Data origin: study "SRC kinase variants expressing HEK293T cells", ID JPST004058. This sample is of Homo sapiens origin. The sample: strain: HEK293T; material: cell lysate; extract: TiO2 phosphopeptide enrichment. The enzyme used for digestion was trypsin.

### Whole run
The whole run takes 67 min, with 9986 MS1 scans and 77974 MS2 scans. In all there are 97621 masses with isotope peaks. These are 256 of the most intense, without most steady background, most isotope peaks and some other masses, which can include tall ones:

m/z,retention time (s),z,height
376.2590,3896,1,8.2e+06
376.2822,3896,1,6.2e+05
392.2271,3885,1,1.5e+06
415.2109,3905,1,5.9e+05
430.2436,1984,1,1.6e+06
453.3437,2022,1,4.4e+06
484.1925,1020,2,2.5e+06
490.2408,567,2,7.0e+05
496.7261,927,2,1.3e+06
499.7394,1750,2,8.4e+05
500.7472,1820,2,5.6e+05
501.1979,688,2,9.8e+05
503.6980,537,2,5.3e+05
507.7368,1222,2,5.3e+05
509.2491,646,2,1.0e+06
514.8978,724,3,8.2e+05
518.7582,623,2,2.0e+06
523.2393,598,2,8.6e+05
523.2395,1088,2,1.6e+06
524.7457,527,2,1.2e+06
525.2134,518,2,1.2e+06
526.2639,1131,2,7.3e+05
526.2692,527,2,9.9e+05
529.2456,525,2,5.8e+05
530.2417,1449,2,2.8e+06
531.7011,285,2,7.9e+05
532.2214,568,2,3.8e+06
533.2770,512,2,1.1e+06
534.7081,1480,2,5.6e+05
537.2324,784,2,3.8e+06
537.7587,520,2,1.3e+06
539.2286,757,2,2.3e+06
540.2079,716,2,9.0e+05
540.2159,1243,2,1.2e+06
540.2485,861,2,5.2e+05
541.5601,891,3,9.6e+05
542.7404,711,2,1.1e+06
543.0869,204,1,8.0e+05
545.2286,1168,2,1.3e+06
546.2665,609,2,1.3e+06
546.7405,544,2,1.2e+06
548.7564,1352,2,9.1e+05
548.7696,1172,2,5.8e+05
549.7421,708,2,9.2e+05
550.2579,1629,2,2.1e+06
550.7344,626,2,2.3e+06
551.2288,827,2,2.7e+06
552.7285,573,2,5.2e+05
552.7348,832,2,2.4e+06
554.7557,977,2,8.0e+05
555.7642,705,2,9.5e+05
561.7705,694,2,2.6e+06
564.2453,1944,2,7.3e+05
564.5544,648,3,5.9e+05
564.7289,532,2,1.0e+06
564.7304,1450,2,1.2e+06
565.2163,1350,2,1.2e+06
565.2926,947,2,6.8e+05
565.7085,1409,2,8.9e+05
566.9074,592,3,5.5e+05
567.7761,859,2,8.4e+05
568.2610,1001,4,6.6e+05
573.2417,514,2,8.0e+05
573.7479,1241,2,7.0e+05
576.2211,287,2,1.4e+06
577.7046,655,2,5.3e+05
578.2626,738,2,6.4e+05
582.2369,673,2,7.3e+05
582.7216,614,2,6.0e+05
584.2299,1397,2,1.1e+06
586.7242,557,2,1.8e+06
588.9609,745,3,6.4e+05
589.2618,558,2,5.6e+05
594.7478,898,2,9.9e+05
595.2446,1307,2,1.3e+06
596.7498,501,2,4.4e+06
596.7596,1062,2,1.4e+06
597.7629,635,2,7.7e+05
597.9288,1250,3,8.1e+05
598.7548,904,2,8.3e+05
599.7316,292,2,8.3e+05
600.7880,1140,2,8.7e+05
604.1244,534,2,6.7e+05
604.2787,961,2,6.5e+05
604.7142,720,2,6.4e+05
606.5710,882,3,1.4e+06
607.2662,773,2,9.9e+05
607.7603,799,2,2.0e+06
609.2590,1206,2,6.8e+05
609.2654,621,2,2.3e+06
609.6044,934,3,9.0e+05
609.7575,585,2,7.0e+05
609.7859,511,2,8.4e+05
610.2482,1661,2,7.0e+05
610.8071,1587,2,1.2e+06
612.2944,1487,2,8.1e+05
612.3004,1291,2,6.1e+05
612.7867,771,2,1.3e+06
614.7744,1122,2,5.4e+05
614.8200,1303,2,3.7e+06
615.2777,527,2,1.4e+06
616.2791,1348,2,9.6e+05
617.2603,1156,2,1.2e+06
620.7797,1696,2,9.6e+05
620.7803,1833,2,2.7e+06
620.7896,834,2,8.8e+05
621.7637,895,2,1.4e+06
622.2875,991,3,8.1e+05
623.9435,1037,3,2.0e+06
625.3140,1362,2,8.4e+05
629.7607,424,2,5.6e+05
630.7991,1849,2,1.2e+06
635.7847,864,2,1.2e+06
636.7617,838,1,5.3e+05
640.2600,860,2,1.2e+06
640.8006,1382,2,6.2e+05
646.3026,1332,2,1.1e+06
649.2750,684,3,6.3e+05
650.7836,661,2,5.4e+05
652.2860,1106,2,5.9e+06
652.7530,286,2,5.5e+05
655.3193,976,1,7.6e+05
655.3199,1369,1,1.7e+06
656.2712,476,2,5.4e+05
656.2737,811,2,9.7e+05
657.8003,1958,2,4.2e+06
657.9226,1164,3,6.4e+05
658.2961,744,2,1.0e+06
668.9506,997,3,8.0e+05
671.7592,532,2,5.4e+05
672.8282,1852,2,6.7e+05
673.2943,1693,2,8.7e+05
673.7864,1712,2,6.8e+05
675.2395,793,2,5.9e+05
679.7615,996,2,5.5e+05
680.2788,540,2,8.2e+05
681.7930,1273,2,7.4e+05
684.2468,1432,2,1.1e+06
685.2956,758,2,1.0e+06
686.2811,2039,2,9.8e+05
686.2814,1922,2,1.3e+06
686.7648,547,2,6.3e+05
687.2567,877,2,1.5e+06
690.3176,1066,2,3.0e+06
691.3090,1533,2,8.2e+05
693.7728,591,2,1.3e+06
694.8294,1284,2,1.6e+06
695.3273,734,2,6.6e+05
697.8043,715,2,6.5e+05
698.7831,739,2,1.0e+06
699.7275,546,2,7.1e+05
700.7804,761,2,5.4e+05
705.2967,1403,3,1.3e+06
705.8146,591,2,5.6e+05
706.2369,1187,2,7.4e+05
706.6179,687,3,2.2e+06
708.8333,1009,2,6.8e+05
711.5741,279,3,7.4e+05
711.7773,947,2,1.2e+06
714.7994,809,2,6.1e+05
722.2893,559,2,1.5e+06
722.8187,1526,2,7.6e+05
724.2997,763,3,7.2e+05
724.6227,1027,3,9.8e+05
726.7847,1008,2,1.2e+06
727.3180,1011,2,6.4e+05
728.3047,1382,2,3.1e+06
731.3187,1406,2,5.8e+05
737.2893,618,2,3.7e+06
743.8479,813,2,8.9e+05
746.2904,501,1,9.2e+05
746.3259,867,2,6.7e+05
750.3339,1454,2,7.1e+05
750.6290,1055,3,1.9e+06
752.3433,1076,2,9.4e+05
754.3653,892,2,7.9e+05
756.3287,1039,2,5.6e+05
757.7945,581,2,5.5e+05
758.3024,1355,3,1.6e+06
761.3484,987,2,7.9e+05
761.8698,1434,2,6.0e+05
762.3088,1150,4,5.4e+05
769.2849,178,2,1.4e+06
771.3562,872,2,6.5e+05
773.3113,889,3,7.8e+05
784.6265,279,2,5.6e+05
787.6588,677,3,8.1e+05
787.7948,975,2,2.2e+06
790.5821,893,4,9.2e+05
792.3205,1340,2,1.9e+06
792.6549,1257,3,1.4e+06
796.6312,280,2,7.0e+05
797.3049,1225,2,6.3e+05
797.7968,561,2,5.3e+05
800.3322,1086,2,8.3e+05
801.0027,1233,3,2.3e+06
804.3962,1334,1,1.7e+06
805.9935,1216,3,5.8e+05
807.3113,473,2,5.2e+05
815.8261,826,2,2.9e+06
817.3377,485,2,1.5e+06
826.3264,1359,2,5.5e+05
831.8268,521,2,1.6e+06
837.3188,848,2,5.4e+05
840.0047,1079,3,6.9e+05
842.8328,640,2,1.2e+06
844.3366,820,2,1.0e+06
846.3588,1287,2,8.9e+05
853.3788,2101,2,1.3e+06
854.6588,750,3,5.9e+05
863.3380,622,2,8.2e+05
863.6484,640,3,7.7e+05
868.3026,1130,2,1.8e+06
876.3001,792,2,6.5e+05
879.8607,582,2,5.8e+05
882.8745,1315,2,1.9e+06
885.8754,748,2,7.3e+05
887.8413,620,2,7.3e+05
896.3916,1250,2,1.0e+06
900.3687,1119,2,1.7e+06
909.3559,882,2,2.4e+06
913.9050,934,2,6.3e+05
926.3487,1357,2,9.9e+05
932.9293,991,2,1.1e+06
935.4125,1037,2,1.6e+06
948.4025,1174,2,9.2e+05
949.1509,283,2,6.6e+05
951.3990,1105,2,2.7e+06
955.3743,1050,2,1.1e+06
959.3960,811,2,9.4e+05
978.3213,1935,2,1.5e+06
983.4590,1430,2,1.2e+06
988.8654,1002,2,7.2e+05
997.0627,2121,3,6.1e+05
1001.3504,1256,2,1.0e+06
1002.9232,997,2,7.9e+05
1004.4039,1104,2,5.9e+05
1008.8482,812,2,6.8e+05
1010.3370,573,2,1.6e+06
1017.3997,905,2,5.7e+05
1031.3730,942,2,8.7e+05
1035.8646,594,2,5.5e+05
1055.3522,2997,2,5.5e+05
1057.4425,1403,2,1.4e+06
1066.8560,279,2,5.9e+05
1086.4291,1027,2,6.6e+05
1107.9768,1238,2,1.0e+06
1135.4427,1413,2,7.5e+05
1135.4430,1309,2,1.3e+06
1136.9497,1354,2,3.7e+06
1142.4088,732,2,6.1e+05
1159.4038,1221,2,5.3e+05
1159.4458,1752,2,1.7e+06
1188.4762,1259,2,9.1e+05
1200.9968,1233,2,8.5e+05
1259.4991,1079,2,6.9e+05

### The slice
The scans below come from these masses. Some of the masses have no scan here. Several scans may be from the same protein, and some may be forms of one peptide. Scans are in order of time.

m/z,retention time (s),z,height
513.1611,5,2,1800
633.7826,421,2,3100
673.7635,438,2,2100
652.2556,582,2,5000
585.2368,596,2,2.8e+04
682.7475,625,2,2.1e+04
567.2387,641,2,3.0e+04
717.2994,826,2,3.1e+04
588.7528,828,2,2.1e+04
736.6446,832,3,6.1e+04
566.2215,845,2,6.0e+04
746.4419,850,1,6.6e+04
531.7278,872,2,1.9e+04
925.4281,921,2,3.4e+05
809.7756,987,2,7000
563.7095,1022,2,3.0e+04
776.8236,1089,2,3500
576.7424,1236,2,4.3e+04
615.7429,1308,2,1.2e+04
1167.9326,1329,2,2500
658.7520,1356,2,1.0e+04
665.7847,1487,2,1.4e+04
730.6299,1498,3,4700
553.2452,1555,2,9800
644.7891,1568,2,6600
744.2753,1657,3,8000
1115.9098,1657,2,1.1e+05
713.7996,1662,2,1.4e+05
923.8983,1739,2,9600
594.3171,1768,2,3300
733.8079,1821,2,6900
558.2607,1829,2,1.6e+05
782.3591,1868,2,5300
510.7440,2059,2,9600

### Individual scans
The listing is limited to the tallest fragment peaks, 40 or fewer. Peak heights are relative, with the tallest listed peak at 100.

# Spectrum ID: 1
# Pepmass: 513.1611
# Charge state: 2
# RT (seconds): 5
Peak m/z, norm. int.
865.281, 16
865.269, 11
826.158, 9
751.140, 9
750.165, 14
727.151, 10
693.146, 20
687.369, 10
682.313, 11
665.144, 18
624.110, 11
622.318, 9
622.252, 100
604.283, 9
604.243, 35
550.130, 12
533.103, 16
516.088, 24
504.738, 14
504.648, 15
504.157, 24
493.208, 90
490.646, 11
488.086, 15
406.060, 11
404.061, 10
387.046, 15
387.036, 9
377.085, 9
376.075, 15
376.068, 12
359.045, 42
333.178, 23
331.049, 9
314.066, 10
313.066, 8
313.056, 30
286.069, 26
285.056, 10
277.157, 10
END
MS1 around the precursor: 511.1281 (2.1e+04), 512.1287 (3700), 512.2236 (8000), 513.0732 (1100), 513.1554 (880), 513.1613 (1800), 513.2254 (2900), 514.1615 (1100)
Ions assigned: 333.178 y3 | 493.208 y4 | 622.252 y5 | 865.281 y6 | 693.146 b4 | 750.165 b5 | 604.243 y5-H2O | 376.075 a2 | 665.144 a4 | 504.157 parent-H2O++ | 504.648 parent-NH3++
Putative peptide: C[+57.0215]Y[+79.9663]EC[+57.0215]GEK
Estimated probability: 99%
Protein: Serine/arginine-rich splicing factor 7 (SRSF7, Q16629)

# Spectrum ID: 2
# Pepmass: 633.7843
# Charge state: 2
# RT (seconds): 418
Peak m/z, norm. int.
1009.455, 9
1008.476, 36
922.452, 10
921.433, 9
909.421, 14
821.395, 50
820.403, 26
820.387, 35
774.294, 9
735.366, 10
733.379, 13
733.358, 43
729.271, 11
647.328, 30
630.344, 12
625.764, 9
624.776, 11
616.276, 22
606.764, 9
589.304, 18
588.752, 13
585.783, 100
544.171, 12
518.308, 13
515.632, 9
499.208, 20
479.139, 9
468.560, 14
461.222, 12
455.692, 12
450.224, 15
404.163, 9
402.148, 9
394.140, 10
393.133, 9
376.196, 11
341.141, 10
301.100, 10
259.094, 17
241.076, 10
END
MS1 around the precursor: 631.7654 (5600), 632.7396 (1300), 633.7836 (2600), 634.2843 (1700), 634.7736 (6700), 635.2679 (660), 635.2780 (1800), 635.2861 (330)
Ions assigned: 376.196 y3 | 589.304 y5 | 733.358 y7 | 820.387 y8 | 921.433 y9 | 461.222 y9++ | 1008.476 y10 | 259.094 b2 | 774.294 b8-H2O | 624.776 parent-H2O++
Putative peptide: EESTSSGNVSNR
Estimated probability: 99%
Protein: Transcription elongation factor A protein 1 (TCEA1, P23193)

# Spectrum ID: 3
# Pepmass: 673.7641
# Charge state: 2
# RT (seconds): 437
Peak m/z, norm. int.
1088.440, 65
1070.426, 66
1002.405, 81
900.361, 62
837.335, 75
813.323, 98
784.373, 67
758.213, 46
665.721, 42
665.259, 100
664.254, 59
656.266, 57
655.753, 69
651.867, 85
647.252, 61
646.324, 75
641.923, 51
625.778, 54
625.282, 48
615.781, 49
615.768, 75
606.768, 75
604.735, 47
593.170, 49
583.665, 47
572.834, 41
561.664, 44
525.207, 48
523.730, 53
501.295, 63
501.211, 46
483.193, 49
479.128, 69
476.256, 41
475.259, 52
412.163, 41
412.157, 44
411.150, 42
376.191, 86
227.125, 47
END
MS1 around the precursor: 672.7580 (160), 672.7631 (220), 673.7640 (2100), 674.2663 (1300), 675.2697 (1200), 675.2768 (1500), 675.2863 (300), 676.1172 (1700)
Compared with scan 2, this peptide measures about 79.96 Da heavier. The peaks in common include that scan's y3. Moved by the same mass, divided by the ion's charge: scan 2's y7 to 813.323, y8 to 900.361, y9++ to 501.211, y10 to 1088.440.
Ions assigned: 376.191 y3 | 475.259 y4 | 646.324 y6 | 813.323 y7 | 900.361 y8 | 501.211 y9++ | 1088.440 y10 | 758.213 b7 | 1070.426 y10-H2O | 665.259 parent-NH3++
Putative peptide: EESTSS[+79.9663]GNVSNR
Estimated probability: 90%
Also possible: EESTS[+79.9663]SGNVSNR (prob. 10%)
Same sequence; the site is what is uncertain.
Protein: Transcription elongation factor A protein 1 (TCEA1, P23193)

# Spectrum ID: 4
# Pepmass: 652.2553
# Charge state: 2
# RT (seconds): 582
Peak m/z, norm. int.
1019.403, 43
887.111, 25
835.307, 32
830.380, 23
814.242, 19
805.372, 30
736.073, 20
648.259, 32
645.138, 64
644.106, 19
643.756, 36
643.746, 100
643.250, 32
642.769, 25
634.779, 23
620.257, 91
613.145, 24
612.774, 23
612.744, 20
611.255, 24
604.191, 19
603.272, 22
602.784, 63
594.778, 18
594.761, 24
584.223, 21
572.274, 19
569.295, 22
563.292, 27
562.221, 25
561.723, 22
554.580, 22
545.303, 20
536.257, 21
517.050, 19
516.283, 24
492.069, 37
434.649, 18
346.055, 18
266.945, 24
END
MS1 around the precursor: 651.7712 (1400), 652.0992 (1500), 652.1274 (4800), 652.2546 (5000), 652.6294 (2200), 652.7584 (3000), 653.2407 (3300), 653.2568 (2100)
Ions assigned: 1019.403 y8 | 835.307 b6-CH4SO | 603.272 parent-H3PO4++ | 620.257 parent-CH4SO++ | 643.250 parent-H2O++ | 643.746 parent-NH3++ | 643.756 parent-H2O++ iso1
Putative peptide: HM[+15.9949]IY[+79.9663]EESGNK
Estimated probability: 60%
Protein: MAP7 domain-containing protein 3 (MAP7D3, Q8IWC1), if the peptide is right

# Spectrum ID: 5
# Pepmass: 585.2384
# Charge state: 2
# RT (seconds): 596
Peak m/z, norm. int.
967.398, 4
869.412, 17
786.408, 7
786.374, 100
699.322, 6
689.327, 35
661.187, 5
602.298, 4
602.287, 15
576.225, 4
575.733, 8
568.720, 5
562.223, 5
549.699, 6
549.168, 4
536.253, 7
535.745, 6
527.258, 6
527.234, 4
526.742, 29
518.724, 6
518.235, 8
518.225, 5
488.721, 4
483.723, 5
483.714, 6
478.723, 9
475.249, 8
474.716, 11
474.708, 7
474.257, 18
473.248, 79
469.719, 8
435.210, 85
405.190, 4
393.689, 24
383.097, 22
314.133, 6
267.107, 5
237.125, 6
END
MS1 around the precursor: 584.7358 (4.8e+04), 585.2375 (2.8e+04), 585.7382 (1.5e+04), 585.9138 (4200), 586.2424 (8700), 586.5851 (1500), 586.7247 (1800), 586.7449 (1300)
Ions assigned: 473.248 y5 | 237.125 y5++ | 602.287 y6 | 689.327 y7 | 786.374 y8 | 393.689 y8++ | 967.398 y9 | 383.097 b3 | 869.412 y9-H3PO4 | 435.210 y9-H3PO4++ | 478.723 y10-H3PO4++ | 549.168 b5-H2O | 535.745 parent-H3PO4++ | 575.733 parent-H2O++ | 576.225 parent-NH3++ | 314.133 PSE internal
Putative peptide: NST[+79.9663]PSEPGSGR isolated at M+1
Estimated probability: 90%
Protein: Hepatoma-derived growth factor (HDGF, P51858)

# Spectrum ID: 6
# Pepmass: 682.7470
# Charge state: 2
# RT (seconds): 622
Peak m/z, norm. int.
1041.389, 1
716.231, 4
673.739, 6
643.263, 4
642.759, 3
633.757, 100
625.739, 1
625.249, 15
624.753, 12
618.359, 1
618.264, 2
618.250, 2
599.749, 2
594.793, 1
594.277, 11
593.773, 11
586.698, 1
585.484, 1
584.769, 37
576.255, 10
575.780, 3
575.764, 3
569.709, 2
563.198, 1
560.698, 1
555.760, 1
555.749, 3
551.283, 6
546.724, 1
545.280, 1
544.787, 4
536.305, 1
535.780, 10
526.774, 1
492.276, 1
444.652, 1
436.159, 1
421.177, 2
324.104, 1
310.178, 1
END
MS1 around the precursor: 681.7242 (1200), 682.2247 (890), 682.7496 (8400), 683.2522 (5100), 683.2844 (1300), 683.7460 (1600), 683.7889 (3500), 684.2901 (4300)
Ions assigned: 1041.389 y9 | 633.757 parent-H3PO4++ | 673.739 parent-H2O++
Putative peptide: S[+79.9663]VGGDSDTEDM[+15.9949]R
Estimated probability: 45%
Also possible: SVGGDS[+79.9663]DTEDM[+15.9949]R (prob. 10%)
Same sequence; the site is what is uncertain.
Protein: Protein TASOR (TASOR, Q9UK61), if the peptide is right

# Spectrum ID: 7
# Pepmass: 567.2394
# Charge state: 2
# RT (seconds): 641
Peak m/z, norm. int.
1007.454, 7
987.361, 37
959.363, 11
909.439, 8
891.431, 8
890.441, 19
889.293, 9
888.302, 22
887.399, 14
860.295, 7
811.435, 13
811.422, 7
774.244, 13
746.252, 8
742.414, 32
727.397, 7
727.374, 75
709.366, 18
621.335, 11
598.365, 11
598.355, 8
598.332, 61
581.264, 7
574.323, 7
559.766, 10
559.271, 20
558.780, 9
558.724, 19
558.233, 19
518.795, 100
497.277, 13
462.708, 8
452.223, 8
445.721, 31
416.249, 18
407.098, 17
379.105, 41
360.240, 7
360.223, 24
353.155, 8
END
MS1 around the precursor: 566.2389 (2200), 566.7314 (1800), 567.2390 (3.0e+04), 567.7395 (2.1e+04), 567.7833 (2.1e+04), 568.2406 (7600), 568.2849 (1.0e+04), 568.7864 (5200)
Ions assigned: 360.223 y3 | 497.277 y4 | 598.332 y5 | 727.374 y6 | 890.441 y7 | 445.721 y7++ | 407.098 b2 | 774.244 b5 | 888.302 b6 | 987.361 b7 | 709.366 y6-H2O | 379.105 a2 | 746.252 a5 | 860.295 a6 | 959.363 a7 | 558.233 parent-H2O++ | 558.724 parent-NH3++ | 353.155 THN internal | 452.223 THNV internal
Putative peptide: Y[+79.9663]YETHNVK
Estimated probability: 99%
Protein: Nucleolar GTP-binding protein 2 (GNL2, Q13823)

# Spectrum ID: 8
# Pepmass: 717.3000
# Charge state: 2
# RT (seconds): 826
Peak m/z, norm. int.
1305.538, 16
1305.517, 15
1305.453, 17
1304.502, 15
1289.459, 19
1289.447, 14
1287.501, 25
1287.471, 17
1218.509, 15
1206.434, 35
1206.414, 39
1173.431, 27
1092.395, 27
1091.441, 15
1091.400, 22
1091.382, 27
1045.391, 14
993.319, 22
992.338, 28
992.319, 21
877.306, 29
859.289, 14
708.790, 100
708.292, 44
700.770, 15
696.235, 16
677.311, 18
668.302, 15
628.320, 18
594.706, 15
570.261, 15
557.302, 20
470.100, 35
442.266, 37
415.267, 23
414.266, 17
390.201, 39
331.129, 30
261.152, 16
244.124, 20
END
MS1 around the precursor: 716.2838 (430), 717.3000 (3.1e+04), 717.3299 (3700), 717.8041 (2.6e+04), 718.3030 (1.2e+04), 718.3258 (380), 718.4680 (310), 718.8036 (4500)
Ions assigned: 261.152 y2 | 390.201 y3 | 877.306 y6 | 992.319 y7 | 1091.400 y8 | 1206.414 y9 | 442.266 b4 | 557.302 b5 | 1173.431 b9 | 1287.471 b10 | 859.289 y6-H2O | 594.706 y9-H2O++ | 668.302 parent-H3PO4++ | 708.292 parent-H2O++ | 708.790 parent-NH3++ | 993.319 y7 iso1 | 1092.395 y8 iso1
Putative peptide: KVDVDEY[+79.9663]DENK
Estimated probability: 99%
Protein: Actin-related protein 2/3 complex subunit 5 (ARPC5, O15511)

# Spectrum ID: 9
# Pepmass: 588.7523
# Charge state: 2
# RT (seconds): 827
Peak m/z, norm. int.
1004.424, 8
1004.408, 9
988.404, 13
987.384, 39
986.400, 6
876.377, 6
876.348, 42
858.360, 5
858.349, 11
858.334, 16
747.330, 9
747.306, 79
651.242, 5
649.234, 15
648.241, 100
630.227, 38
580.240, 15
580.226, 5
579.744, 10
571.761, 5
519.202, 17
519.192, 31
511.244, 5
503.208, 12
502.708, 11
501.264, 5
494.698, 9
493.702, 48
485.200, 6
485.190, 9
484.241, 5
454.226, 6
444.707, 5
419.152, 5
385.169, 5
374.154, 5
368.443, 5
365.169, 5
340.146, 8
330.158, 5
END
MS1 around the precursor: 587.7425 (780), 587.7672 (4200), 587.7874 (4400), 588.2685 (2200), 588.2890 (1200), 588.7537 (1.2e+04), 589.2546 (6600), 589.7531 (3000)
Ions assigned: 519.192 y3 | 648.241 y4 | 747.306 y5 | 374.154 y5++ | 876.348 y6 | 1004.408 y7 | 502.708 y7++ | 630.227 y4-H2O | 858.334 y6-H2O | 986.400 y7-H2O | 987.384 y7-NH3 | 493.702 y7-H2O++ | 511.244 b5-H2O | 579.744 parent-H2O++ | 580.240 parent-NH3++ | 503.208 y7++ iso1
Putative peptide: TAQEVETY[+79.9663]R
Estimated probability: 99%
Protein: Probable ATP-dependent RNA helicase DDX5 (DDX5, P17844)

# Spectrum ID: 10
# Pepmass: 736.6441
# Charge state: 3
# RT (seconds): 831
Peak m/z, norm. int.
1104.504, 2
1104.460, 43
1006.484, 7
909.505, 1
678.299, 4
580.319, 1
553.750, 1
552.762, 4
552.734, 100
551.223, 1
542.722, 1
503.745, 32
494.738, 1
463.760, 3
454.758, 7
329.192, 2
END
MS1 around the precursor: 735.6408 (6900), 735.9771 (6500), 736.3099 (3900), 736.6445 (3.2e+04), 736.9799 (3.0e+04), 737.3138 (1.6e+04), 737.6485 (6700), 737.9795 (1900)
Ions assigned: none
Putative peptide: unidentified

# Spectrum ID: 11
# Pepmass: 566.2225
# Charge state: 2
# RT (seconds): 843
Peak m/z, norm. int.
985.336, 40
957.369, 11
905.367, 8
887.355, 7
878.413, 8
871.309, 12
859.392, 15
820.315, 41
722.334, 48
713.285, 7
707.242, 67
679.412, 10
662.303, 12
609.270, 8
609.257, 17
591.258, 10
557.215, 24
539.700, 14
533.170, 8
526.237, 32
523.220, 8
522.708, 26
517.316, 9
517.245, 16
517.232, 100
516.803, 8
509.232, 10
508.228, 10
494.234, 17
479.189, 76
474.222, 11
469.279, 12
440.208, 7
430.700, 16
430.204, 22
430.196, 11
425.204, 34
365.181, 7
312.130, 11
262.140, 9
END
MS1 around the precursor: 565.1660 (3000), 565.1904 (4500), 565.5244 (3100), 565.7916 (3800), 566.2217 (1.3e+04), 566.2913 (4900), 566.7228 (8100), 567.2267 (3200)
Ions assigned: 262.140 y2 | 425.204 y3 | 820.315 y6 | 957.369 y7 | 479.189 y7++ | 522.708 y8++ | 312.130 b3 | 707.242 b6 | 985.336 b8 | 722.334 y6-H3PO4 | 859.392 y7-H3PO4 | 430.204 y7-H3PO4++ | 494.234 b5-H3PO4 | 609.257 b6-H3PO4 | 887.355 b8-H3PO4 | 517.232 parent-H3PO4++ | 557.215 parent-H2O++
Putative peptide: SSHS[+79.9663]LDYDK
Estimated probability: 99%
Protein: Protein TASOR (TASOR, Q9UK61)

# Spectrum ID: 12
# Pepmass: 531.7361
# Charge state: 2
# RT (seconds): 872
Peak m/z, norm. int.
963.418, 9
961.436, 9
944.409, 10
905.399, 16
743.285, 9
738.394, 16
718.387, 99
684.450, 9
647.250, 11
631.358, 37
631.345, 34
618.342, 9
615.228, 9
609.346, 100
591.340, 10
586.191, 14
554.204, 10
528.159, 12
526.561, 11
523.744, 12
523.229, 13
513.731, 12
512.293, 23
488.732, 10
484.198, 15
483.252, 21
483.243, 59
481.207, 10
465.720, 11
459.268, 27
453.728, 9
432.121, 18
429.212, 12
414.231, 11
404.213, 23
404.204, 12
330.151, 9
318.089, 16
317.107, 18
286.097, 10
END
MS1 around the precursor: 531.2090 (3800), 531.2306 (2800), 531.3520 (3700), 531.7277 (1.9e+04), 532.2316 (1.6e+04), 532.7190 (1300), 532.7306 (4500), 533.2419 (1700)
Ions assigned: 459.268 y4 | 631.358 y6 | 718.387 y7 | 481.207 y8++ | 432.121 b3 | 586.191 b5-H2O | 523.229 parent-NH3++
Putative peptide: TY[+79.9663]STAGNLR
Estimated probability: 80%
Also possible: T[+79.9663]YSTAGNLR (prob. 20%)
Same sequence; the site is what is uncertain.
Protein: Metal regulatory transcription factor 1 (MTF1, Q14872)

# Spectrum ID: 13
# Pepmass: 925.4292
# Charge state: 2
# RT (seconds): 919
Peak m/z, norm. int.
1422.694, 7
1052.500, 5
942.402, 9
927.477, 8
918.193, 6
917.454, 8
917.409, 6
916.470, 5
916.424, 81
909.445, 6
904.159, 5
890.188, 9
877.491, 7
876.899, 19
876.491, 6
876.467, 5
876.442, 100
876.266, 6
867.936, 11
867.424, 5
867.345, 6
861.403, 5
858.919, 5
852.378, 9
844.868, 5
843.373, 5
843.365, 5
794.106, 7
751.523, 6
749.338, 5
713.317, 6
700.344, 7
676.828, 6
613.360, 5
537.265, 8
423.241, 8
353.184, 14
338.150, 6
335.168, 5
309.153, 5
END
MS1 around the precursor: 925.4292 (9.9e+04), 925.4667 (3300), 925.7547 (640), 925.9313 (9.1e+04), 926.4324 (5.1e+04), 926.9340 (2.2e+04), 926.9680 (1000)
Ions assigned: 942.402 y9 | 749.338 y15++ | 876.899 y18++ | 353.184 b4 | 537.265 b6 | 1052.500 b12 | 676.828 b15++ | 852.378 b18++ | 700.344 y15-H3PO4++ | 335.168 b4-H2O | 843.365 b18-H2O++ | 876.442 parent-H3PO4++ | 916.424 parent-H2O++
Putative peptide: PGPTPSGTNVGSSGRS[+79.9663]PSK
Estimated probability: 70%
Also possible: PGPTPSGTNVGSSGRSPS[+79.9663]K (prob. 15%); PGPTPSGTNVGSS[+79.9663]GRSPSK (prob. 5%)
Same sequence; the site is what is uncertain.
Protein: Protein transport protein Sec61 subunit beta (SEC61B, P60468)

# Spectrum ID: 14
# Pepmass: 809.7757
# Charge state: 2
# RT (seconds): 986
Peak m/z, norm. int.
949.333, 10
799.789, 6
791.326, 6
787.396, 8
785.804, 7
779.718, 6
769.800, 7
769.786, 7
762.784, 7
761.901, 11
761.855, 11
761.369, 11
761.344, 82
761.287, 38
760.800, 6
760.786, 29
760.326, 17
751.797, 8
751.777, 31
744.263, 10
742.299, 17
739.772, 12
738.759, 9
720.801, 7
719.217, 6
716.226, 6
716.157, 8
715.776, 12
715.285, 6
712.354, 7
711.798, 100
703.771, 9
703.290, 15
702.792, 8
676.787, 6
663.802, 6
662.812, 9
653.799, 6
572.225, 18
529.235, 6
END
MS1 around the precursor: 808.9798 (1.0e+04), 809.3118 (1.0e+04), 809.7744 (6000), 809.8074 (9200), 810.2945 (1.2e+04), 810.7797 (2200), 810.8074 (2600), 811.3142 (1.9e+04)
Ions assigned: 949.333 y7 | 572.225 b5-H3PO4 | 760.786 parent-H3PO4++ | 761.287 parent-H3PO4++ iso1
Putative peptide: GREC[+57.0215]S[+79.9663]PTS[+79.9663]S[+79.9663]LER
Estimated probability: 35%
Also possible: GREC[+57.0215]S[+79.9663]PT[+79.9663]SS[+79.9663]LER (prob. 10%); GREC[+57.0215]S[+79.9663]PT[+79.9663]S[+79.9663]SLER (prob. 10%)
Same sequence; the site is what is uncertain.
Protein: PHD and RING finger domain-containing protein 1 (PHRF1, Q9P1Y6), if the peptide is right

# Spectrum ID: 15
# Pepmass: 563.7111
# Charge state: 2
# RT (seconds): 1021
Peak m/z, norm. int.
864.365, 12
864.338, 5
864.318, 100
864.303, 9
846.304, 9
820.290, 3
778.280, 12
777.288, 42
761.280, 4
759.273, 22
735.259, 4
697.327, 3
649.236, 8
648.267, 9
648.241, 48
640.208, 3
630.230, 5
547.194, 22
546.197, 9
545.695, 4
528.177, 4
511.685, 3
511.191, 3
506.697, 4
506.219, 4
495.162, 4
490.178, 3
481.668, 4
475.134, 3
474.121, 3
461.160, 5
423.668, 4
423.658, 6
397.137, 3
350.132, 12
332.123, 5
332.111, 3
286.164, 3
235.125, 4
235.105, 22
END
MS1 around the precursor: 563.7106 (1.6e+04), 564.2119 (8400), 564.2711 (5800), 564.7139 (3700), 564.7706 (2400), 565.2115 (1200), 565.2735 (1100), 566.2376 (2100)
Ions assigned: 547.194 y3 | 648.241 y4 | 777.288 y5 | 864.318 y6 | 350.132 b3 | 630.230 y4-H2O | 759.273 y5-H2O | 846.304 y6-H2O | 423.658 y6-H2O++ | 332.123 b3-H2O
Putative peptide: DFSETY[+79.9663]ER
Estimated probability: 99%
Protein: Protein HEXIM1 (HEXIM1, O94992) (or a close relative)

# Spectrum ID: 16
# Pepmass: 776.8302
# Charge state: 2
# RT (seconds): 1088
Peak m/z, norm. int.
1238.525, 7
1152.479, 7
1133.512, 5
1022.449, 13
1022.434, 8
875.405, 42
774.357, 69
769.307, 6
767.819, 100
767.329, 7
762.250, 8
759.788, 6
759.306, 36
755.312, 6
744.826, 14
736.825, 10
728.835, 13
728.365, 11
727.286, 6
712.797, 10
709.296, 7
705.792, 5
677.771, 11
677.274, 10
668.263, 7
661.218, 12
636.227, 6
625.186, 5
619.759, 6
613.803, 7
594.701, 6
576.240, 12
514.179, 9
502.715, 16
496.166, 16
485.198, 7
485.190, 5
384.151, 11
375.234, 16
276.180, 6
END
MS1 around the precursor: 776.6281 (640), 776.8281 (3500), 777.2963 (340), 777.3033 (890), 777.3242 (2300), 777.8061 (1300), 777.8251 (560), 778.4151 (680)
Ions assigned: 375.234 y3 | 774.357 y6 | 875.405 y7 | 1022.434 y8 | 576.240 y9++ | 1238.525 y10 | 619.759 y10++ | 677.274 y11++ | 712.797 y12++ | 502.715 y8-H2O++ | 668.263 y11-H2O++ | 384.151 b4-H2O | 514.179 b5-NH3 | 661.218 b6-NH3 | 762.250 b7-NH3 | 744.826 parent-CH4SO++ | 767.819 parent-H2O++ | 677.771 y11++ iso1
Putative peptide: QADSEM[+15.9949]TGY[+79.9663]VVTR
Estimated probability: 90%
Protein: Mitogen-activated protein kinase 12 (MAPK12, P53778)

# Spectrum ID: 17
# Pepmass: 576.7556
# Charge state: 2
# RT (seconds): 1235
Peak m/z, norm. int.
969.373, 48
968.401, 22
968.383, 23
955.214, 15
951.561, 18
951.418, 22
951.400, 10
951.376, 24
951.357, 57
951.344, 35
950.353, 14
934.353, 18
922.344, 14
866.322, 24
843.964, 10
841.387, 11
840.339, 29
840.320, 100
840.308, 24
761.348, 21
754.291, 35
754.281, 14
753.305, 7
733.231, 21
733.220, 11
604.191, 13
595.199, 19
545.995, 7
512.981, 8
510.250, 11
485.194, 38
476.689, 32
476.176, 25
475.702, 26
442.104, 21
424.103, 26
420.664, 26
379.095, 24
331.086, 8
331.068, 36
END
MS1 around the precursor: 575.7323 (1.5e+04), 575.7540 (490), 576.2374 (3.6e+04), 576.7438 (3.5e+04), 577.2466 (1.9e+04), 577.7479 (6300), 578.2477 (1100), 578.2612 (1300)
Ions assigned: 510.250 y4 | 840.320 y6 | 420.664 y6++ | 968.383 y7 | 950.353 y7-H2O | 951.344 y7-NH3 | 476.176 y7-NH3++
Putative peptide: ALQSY[+79.9663]YEAK
Estimated probability: 80%
Also possible: ALQSYY[+79.9663]EAK (prob. 5%)
Same sequence; the site is what is uncertain.
Protein: U3 small nucleolar RNA-associated protein 14 homolog A (UTP14A, Q9BVJ6) (or a close relative)

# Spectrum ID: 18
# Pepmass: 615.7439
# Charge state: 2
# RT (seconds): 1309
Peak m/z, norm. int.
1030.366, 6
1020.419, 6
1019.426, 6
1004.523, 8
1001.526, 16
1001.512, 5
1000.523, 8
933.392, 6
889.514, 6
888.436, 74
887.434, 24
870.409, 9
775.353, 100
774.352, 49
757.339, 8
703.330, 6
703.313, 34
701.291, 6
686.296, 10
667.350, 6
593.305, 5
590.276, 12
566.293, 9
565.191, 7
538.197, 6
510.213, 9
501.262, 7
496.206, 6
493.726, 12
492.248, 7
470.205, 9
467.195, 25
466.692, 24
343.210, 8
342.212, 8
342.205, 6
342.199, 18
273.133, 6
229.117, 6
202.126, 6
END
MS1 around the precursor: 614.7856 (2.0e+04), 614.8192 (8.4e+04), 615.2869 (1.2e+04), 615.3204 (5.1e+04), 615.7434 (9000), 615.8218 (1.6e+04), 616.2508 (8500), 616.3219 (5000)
Ions assigned: 470.205 y3 | 1030.366 y7 | 466.692 y7-H3PO4++ | 1019.426 y8-H3PO4 | 510.213 y8-H3PO4++ | 467.195 y7-H3PO4++ iso1
Putative peptide: LSS[+79.9663]YTEC[+57.0215]YK
Estimated probability: 60%
Also possible: LSSYT[+79.9663]EC[+57.0215]YK (prob. 25%)
Same sequence; the site is what is uncertain.
Protein: MAP7 domain-containing protein 3 (MAP7D3, Q8IWC1)
Another precursor seems to contribute: VEIIANDQGNR/2 at m/z 614.82, with 229.117 b2 | 342.205 b3 | 703.313 y6 | 774.352 y7 | 887.434 y8 | 1000.523 y9

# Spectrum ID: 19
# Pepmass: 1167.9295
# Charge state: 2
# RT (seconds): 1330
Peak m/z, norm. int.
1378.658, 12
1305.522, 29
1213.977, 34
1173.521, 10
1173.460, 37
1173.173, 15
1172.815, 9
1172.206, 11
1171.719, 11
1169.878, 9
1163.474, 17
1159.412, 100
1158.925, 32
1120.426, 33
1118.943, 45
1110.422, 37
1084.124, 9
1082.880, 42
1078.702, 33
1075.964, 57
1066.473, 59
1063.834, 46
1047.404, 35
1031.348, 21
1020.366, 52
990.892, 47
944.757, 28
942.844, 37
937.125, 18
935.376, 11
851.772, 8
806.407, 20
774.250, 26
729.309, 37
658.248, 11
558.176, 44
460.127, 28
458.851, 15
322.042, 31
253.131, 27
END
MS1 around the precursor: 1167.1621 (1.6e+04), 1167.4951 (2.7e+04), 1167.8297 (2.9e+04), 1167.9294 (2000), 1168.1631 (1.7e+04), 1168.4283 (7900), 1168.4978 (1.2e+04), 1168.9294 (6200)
Ions assigned: 658.248 y6 | 1031.348 y9 | 729.309 b7 | 1173.460 b11 | 1118.943 parent-H3PO4++ | 1158.925 parent-H2O++ | 1159.412 parent-NH3++
Putative peptide: RSGPTDDGEEEMEEDT[+79.9663]VTNGS
Estimated probability: 45%
Also possible: RSGPTDDGEEEMEEDTVT[+79.9663]NGS (prob. 10%)
Same sequence; the site is what is uncertain.
Protein: U2 small nuclear ribonucleoprotein A' (SNRPA1, P09661), if the peptide is right

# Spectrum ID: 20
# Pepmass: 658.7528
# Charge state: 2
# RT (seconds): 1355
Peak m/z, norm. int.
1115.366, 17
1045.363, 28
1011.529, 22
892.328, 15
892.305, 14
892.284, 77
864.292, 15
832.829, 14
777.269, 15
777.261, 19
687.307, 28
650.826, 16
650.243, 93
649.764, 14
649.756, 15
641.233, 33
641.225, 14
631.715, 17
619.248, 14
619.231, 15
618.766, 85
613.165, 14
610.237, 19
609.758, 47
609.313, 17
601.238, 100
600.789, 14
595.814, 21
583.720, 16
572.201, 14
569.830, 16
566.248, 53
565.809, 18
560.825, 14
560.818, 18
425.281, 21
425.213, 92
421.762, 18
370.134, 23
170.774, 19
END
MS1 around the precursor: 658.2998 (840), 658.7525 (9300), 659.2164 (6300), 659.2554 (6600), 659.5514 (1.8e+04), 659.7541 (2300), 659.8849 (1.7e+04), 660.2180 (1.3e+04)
Ions assigned: 425.213 y3 | 687.307 y5 | 1045.363 y7 | 601.238 y8++ | 777.261 b5 | 892.284 b6 | 370.134 b3-NH3 | 613.165 b4-NH3 | 864.292 a6 | 609.758 parent-H3PO4++
Putative peptide: DRDY[+79.9663]FDYSR
Estimated probability: 99%
Protein: Pre-mRNA-splicing factor CWC22 homolog (CWC22, Q9HCG8)

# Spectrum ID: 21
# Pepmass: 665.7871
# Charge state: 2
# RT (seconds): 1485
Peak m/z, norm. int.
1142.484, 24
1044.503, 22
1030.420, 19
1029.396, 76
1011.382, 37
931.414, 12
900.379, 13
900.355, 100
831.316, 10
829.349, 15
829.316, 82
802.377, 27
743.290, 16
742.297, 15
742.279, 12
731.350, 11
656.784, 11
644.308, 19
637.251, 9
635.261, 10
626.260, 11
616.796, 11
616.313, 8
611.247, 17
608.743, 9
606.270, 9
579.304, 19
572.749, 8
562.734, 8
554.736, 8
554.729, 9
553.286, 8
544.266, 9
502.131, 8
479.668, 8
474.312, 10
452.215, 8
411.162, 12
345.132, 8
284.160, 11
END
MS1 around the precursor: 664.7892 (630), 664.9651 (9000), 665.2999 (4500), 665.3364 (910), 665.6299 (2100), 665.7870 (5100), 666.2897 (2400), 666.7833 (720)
Ions assigned: 411.162 y3 | 611.247 y5 | 742.279 y6 | 829.316 y7 | 900.355 y8 | 1029.396 y9 | 1142.484 y10 | 644.308 y6-H3PO4 | 731.350 y7-H3PO4 | 802.377 y8-H3PO4 | 931.414 y9-H3PO4 | 1011.382 y9-H2O | 1044.503 y10-H3PO4 | 562.734 y10-H2O++ | 284.160 b3-H2O | 616.796 parent-H3PO4++ | 656.784 parent-H2O++
Putative peptide: TSLEASMEAS[+79.9663]PK
Estimated probability: 99%
Protein: MAP7 domain-containing protein 3 (MAP7D3, Q8IWC1)

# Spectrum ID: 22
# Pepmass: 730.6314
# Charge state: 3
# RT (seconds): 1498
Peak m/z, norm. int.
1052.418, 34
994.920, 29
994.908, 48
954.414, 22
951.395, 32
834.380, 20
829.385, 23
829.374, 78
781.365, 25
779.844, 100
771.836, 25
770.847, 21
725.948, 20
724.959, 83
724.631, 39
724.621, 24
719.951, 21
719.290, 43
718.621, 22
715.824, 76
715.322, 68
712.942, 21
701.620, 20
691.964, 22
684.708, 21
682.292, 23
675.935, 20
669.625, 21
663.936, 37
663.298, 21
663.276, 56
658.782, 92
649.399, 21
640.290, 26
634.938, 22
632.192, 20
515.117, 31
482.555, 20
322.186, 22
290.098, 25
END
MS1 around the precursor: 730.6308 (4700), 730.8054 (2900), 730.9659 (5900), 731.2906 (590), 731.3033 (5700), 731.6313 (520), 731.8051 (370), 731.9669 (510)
Ions assigned: 322.186 y2 | 658.782 y9++ | 715.322 y10++ | 779.844 y11++ | 829.374 y12++ | 663.276 y14+++ | 701.620 y15+++ | 290.098 b3 | 632.192 b5 | 770.847 y11-H2O++ | 515.117 b4-H2O | 724.621 parent-H2O+++ | 724.959 parent-NH3+++ | 715.824 y10++ iso1
Putative peptide: SDSY[+79.9663]VELSQY[+79.9663]RDQHFR
Estimated probability: 70%
Also possible: S[+79.9663]DSYVELSQY[+79.9663]RDQHFR (prob. 20%)
Same sequence; the site is what is uncertain.
Protein: Nuclear cap-binding protein subunit 2 (NCBP2, P52298)

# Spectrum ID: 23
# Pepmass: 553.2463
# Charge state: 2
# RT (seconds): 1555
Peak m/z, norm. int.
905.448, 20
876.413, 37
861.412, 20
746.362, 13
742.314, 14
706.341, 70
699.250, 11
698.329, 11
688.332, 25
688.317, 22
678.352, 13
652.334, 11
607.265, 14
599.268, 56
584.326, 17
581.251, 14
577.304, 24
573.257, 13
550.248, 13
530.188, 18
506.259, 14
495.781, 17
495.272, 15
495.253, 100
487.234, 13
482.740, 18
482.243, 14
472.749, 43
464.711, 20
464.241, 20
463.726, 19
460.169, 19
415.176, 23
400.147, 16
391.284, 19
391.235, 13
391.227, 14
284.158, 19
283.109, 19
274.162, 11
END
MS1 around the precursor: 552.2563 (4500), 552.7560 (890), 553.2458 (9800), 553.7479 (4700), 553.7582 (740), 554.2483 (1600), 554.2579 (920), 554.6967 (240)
Ions assigned: 400.147 y3 | 391.235 b3 | 506.259 b4 | 577.304 b5 | 706.341 b6 | 688.332 b6-H2O | 876.413 b8-H3PO4
Putative peptide: KYVDAETS[+79.9663]L
Estimated probability: 60%
Also possible: KYVDAET[+79.9663]SL (prob. 40%)
Same sequence; the site is what is uncertain.
Protein: Isoform 6 of Sodium bicarbonate cotransporter 3 (SLC4A7, Q9Y6M7-6) (or a close relative)

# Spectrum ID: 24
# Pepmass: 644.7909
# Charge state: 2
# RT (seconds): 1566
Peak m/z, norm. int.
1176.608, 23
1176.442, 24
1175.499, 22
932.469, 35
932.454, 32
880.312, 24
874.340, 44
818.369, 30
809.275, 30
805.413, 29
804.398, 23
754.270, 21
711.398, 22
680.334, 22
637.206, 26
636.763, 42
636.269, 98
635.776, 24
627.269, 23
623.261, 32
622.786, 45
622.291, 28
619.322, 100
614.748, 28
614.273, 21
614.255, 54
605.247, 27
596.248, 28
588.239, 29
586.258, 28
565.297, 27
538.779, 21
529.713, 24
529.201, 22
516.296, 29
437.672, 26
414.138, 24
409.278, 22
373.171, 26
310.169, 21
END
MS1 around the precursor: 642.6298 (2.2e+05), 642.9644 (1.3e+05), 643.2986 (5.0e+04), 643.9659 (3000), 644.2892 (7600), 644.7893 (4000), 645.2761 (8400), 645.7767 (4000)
Ions assigned: 619.322 y5 | 310.169 y5++ | 804.398 y7 | 932.454 y9 | 1175.499 y10 | 588.239 y10++ | 414.138 b3 | 635.776 parent-H2O++ | 636.269 parent-NH3++
Putative peptide: IY[+79.9663]GAGQPFAER
Estimated probability: 99%
Protein: DNA polymerase subunit gamma-1 (POLG, P54098)

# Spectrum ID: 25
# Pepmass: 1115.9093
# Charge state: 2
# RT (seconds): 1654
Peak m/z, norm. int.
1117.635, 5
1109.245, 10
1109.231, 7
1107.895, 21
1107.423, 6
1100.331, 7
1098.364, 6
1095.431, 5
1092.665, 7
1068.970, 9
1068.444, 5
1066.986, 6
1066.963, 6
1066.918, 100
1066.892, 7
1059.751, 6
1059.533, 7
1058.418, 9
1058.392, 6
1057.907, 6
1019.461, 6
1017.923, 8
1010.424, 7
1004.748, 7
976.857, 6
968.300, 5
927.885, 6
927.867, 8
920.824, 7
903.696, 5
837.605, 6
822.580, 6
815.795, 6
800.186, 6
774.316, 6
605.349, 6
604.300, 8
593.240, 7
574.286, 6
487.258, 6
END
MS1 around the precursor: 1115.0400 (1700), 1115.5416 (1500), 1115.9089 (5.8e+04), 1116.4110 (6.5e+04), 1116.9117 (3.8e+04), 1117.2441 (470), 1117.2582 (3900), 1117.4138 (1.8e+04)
Ions assigned: 604.300 y5 | 976.857 y16++ | 1058.392 y17++ | 968.300 b7 | 927.867 y16-H3PO4++ | 487.258 b4-H2O | 574.286 b5-H3PO4 | 1066.918 parent-H3PO4++
Putative peptide: DYLLS[+79.9663]ES[+79.9663]EDEGDNDGERK
Estimated probability: 85%
Protein: U3 small nucleolar RNA-associated protein 14 homolog A (UTP14A, Q9BVJ6)

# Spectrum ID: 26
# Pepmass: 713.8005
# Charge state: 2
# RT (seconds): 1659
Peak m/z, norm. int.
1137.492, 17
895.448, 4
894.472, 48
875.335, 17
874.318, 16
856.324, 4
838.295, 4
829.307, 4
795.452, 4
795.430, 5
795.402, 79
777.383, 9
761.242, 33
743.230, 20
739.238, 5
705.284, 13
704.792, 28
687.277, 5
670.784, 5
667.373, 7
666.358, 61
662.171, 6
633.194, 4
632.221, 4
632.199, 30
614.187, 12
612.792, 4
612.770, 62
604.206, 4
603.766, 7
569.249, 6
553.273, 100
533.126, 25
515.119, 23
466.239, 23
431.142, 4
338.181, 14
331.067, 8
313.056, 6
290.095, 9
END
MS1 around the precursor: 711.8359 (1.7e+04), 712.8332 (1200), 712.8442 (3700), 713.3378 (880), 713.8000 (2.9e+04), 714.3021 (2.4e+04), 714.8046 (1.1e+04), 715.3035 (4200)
Ions assigned: 338.181 y2 | 466.239 y3 | 553.273 y4 | 666.358 y5 | 795.402 y6 | 894.472 y7 | 1137.492 y8 | 569.249 y8++ | 612.770 y9++ | 290.095 b3 | 533.126 b4 | 632.199 b5 | 761.242 b6 | 874.318 b7 | 777.383 y6-H2O | 603.766 y9-H2O++ | 515.119 b4-H2O | 614.187 b5-H2O | 743.230 b6-H2O | 856.324 b7-H2O | 704.792 parent-H2O++ | 705.284 parent-NH3++ | 313.056 SY[+79.9663]-H2O internal | 331.067 SY[+79.9663] internal
Putative peptide: SDSY[+79.9663]VELSQYR
Estimated probability: 99%
Protein: Nuclear cap-binding protein subunit 2 (NCBP2, P52298)

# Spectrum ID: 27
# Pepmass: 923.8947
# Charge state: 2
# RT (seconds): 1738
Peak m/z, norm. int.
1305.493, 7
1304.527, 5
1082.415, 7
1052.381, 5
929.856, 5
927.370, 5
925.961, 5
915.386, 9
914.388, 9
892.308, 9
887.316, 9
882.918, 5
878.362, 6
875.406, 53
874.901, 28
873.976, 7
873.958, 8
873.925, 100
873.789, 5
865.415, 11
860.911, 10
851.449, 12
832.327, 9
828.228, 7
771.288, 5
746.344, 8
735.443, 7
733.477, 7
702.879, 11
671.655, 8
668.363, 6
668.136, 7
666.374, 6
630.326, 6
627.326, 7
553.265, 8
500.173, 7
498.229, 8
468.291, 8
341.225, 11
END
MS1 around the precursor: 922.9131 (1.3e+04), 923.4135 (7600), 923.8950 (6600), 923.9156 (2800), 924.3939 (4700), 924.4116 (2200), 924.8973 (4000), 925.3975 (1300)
Ions assigned: 553.265 y4 | 341.225 b3 | 1052.381 b8 | 874.901 parent-H3PO4++ | 915.386 parent-NH3++ | 875.406 parent-H3PO4++ iso1
Putative peptide: ALRSDS[+79.9663]Y[+79.9663]VELSQYR
Estimated probability: 25%
Also possible: ALRS[+79.9663]DSY[+79.9663]VELSQYR (prob. 20%)
Same sequence; the site is what is uncertain.
Protein: Nuclear cap-binding protein subunit 2 (NCBP2, P52298), if the peptide is right

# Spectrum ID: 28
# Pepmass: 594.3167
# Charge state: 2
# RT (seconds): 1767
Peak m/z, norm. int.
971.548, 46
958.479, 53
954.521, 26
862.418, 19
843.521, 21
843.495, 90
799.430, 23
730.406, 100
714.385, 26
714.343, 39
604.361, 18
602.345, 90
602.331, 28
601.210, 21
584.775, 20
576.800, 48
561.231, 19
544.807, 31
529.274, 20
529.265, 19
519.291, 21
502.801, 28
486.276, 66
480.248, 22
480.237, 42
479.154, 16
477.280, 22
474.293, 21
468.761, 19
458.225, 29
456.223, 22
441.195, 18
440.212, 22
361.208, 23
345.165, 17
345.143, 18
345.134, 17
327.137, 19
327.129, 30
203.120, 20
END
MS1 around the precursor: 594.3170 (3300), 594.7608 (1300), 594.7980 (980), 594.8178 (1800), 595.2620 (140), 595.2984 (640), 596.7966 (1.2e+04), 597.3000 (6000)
Ions assigned: 361.208 y3 | 474.293 y4 | 602.345 y5 | 730.406 y6 | 843.495 y7 | 971.548 y8 | 486.276 y8++ | 345.143 b3 | 458.225 b4 | 714.343 b6 | 954.521 y8-NH3 | 477.280 y8-H2O++ | 327.129 b3-H2O | 440.212 b4-H2O | 441.195 b4-NH3
Putative peptide: DTQLQQIVDK
Estimated probability: 99%
Protein: Calcineurin subunit B type 1 (PPP3R1, P63098)

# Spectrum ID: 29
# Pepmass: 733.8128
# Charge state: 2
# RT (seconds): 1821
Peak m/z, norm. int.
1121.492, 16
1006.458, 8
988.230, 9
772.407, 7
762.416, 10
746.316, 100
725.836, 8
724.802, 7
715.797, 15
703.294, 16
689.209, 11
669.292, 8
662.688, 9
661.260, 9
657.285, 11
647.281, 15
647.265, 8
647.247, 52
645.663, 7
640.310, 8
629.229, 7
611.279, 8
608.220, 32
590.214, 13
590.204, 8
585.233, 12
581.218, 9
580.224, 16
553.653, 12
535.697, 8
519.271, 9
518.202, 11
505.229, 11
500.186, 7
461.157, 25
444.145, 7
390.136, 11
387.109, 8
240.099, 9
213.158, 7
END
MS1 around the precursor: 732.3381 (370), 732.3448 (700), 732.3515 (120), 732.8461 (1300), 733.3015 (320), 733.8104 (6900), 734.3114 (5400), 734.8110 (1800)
Ions assigned: 390.136 y2 | 518.202 y3 | 647.247 y4 | 746.316 y5 | 1006.458 y7 | 1121.492 y8 | 669.292 y10++ | 461.157 b4 | 608.220 b5 | 629.229 y4-H2O | 590.214 b5-H2O | 703.294 b6-H2O | 580.224 a5 | 724.802 parent-H2O++ | 213.158 IV internal | 505.229 EDFI internal
Putative peptide: ESEDFIVEQY[+79.9663]K
Estimated probability: 99%
Protein: DNA replication licensing factor MCM6 (MCM6, Q14566)

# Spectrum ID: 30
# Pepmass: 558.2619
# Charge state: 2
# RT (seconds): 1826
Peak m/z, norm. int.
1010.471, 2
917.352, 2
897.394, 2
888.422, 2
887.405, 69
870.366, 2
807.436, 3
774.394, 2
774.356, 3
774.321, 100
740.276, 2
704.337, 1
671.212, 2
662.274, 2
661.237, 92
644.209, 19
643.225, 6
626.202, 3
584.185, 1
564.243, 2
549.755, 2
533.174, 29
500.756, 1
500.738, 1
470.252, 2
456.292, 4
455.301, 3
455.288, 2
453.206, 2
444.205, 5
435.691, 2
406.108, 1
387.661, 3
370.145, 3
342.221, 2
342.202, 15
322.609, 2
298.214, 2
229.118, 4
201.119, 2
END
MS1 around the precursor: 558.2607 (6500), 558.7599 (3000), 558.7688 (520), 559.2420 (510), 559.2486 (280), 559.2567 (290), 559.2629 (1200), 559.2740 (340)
Ions assigned: 533.174 y3 | 661.237 y4 | 774.321 y5 | 387.661 y5++ | 887.405 y6 | 444.205 y6++ | 500.738 y7++ | 229.118 b2 | 342.202 b3 | 455.288 b4 | 643.225 y4-H2O | 644.209 y4-NH3 | 322.609 y4-NH3++ | 870.366 y6-NH3 | 435.691 y6-NH3++ | 549.755 parent-NH3++
Putative peptide: DILIQY[+79.9663]DR
Estimated probability: 99%
Protein: Small ribosomal subunit protein uS9 (RPS16, P62249)

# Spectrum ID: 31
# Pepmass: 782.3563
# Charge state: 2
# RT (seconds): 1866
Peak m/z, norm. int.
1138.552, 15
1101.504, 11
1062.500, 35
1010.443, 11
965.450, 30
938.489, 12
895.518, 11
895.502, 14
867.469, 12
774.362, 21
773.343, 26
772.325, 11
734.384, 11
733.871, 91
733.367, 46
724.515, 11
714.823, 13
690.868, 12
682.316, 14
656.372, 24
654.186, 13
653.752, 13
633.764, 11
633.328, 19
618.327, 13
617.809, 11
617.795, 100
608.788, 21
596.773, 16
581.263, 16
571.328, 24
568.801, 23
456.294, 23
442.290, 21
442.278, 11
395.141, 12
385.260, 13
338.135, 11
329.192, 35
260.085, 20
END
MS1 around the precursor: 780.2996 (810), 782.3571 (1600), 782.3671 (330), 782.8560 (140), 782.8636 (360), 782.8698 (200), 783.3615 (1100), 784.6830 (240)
Ions assigned: 329.192 y3 | 442.278 y4 | 571.328 y5 | 965.450 y9 | 617.795 y12++ | 682.316 y13++ | 867.469 y9-H3PO4 | 938.489 y10-H3PO4 | 568.801 y12-H3PO4++ | 608.788 y12-H2O++ | 633.328 y13-H3PO4++ | 581.263 b6-H2O | 733.367 parent-H3PO4++ | 773.343 parent-H2O++
Putative peptide: AEEPTAGGS[+79.9663]LELPGR
Estimated probability: 99%
Protein: Tyrosine-protein kinase receptor TYRO3 (TYRO3, Q06418)

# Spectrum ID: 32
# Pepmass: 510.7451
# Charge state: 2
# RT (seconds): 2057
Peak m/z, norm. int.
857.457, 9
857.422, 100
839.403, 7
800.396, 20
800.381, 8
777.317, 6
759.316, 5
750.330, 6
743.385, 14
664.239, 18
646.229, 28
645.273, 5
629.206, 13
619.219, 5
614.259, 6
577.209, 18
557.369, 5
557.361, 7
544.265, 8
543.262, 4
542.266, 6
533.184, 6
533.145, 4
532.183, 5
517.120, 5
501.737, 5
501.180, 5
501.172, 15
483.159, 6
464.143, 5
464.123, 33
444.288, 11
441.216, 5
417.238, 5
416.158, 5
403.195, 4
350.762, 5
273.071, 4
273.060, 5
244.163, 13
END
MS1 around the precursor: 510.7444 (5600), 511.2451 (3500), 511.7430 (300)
Ions assigned: 244.163 y2 | 444.288 y4 | 557.369 y5 | 800.396 y6 | 857.422 y7 | 464.123 b3 | 577.209 b4 | 664.239 b5 | 777.317 b6 | 839.403 y7-H2O | 646.229 b5-H2O | 759.316 b6-H2O | 501.737 parent-H2O++ | 501.172 GY[+79.9663]LS internal
Putative peptide: YGY[+79.9663]LSLPK
Estimated probability: 98%
Protein: Alpha-catulin (CTNNAL1, Q9UBT7)

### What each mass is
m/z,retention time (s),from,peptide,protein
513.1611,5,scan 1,C[+57.0215]Y[+79.9663]EC[+57.0215]GEK,SRSF7
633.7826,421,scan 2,EESTSSGNVSNR,TCEA1
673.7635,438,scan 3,EESTSS[+79.9663]GNVSNR (site uncertain),TCEA1
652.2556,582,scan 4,HM[+15.9949]IY[+79.9663]EESGNK (uncertain),"MAP7D3, if the peptide is right"
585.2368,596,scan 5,NST[+79.9663]PSEPGSGR isolated at M+1,HDGF
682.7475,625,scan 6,S[+79.9663]VGGDSDTEDM[+15.9949]R (only a guess),"TASOR, if the peptide is right"
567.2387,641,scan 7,Y[+79.9663]YETHNVK,GNL2
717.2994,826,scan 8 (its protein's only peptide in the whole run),KVDVDEY[+79.9663]DENK,ARPC5 (rests on one peptide)
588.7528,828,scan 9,TAQEVETY[+79.9663]R,DDX5
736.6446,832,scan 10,not assigned,-
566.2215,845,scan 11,SSHS[+79.9663]LDYDK,TASOR
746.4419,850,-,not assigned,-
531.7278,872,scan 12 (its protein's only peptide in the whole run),TY[+79.9663]STAGNLR (site uncertain),MTF1 (rests on one peptide)
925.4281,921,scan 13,PGPTPSGTNVGSSGRS[+79.9663]PSK (site uncertain),SEC61B
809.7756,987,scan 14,GREC[+57.0215]S[+79.9663]PTS[+79.9663]S[+79.9663]LER (only a guess),"PHRF1, if the peptide is right"
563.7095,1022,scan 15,DFSETY[+79.9663]ER,HEXIM1 (or a close relative)
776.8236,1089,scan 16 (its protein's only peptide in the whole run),QADSEM[+15.9949]TGY[+79.9663]VVTR,MAPK12 (rests on one peptide)
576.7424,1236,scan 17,ALQSY[+79.9663]YEAK (site uncertain),UTP14A (or a close relative)
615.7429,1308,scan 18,LSS[+79.9663]YTEC[+57.0215]YK (site uncertain),MAP7D3
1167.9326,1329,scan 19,RSGPTDDGEEEMEEDT[+79.9663]VTNGS (only a guess),"SNRPA1, if the peptide is right"
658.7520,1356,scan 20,DRDY[+79.9663]FDYSR,CWC22
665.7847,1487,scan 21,TSLEASMEAS[+79.9663]PK,MAP7D3
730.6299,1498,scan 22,SDSY[+79.9663]VELSQY[+79.9663]RDQHFR (site uncertain),NCBP2
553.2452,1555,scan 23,KYVDAETS[+79.9663]L (site uncertain),SLC4A7 (or a close relative)
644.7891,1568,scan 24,IY[+79.9663]GAGQPFAER,POLG
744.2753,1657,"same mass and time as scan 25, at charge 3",DYLLS[+79.9663]ES[+79.9663]EDEGDNDGERK,UTP14A
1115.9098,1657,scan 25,DYLLS[+79.9663]ES[+79.9663]EDEGDNDGERK,UTP14A
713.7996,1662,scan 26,SDSY[+79.9663]VELSQYR,NCBP2
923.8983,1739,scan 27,ALRSDS[+79.9663]Y[+79.9663]VELSQYR (only a guess),"NCBP2, if the peptide is right"
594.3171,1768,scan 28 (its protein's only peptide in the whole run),DTQLQQIVDK,PPP3R1 (rests on one peptide)
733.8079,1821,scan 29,ESEDFIVEQY[+79.9663]K,MCM6
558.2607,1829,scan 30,DILIQY[+79.9663]DR,RPS16
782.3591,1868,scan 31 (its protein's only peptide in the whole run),AEEPTAGGS[+79.9663]LELPGR,TYRO3 (rests on one peptide)
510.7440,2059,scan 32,YGY[+79.9663]LSLPK,CTNNAL1

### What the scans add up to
- Scans 17 and 25: 2 peptides of U3 small nucleolar RNA-associated protein 14 homolog A (UTP14A, Q9BVJ6). These scans cover residues 25-42 and 232-240 of its 771 residues. 1 of the peptides could also come from a close relative.
- Scans 18 and 21: 2 peptides of MAP7 domain-containing protein 3 (MAP7D3, Q8IWC1). These scans cover residues 452-463 and 488-496 of its 876 residues. Scan 4 may belong here too.
- Scans 22 and 26: 2 peptides of Nuclear cap-binding protein subunit 2 (NCBP2, P52298). These scans cover residues 11-26 of its 156 residues. Scan 27 may belong here too.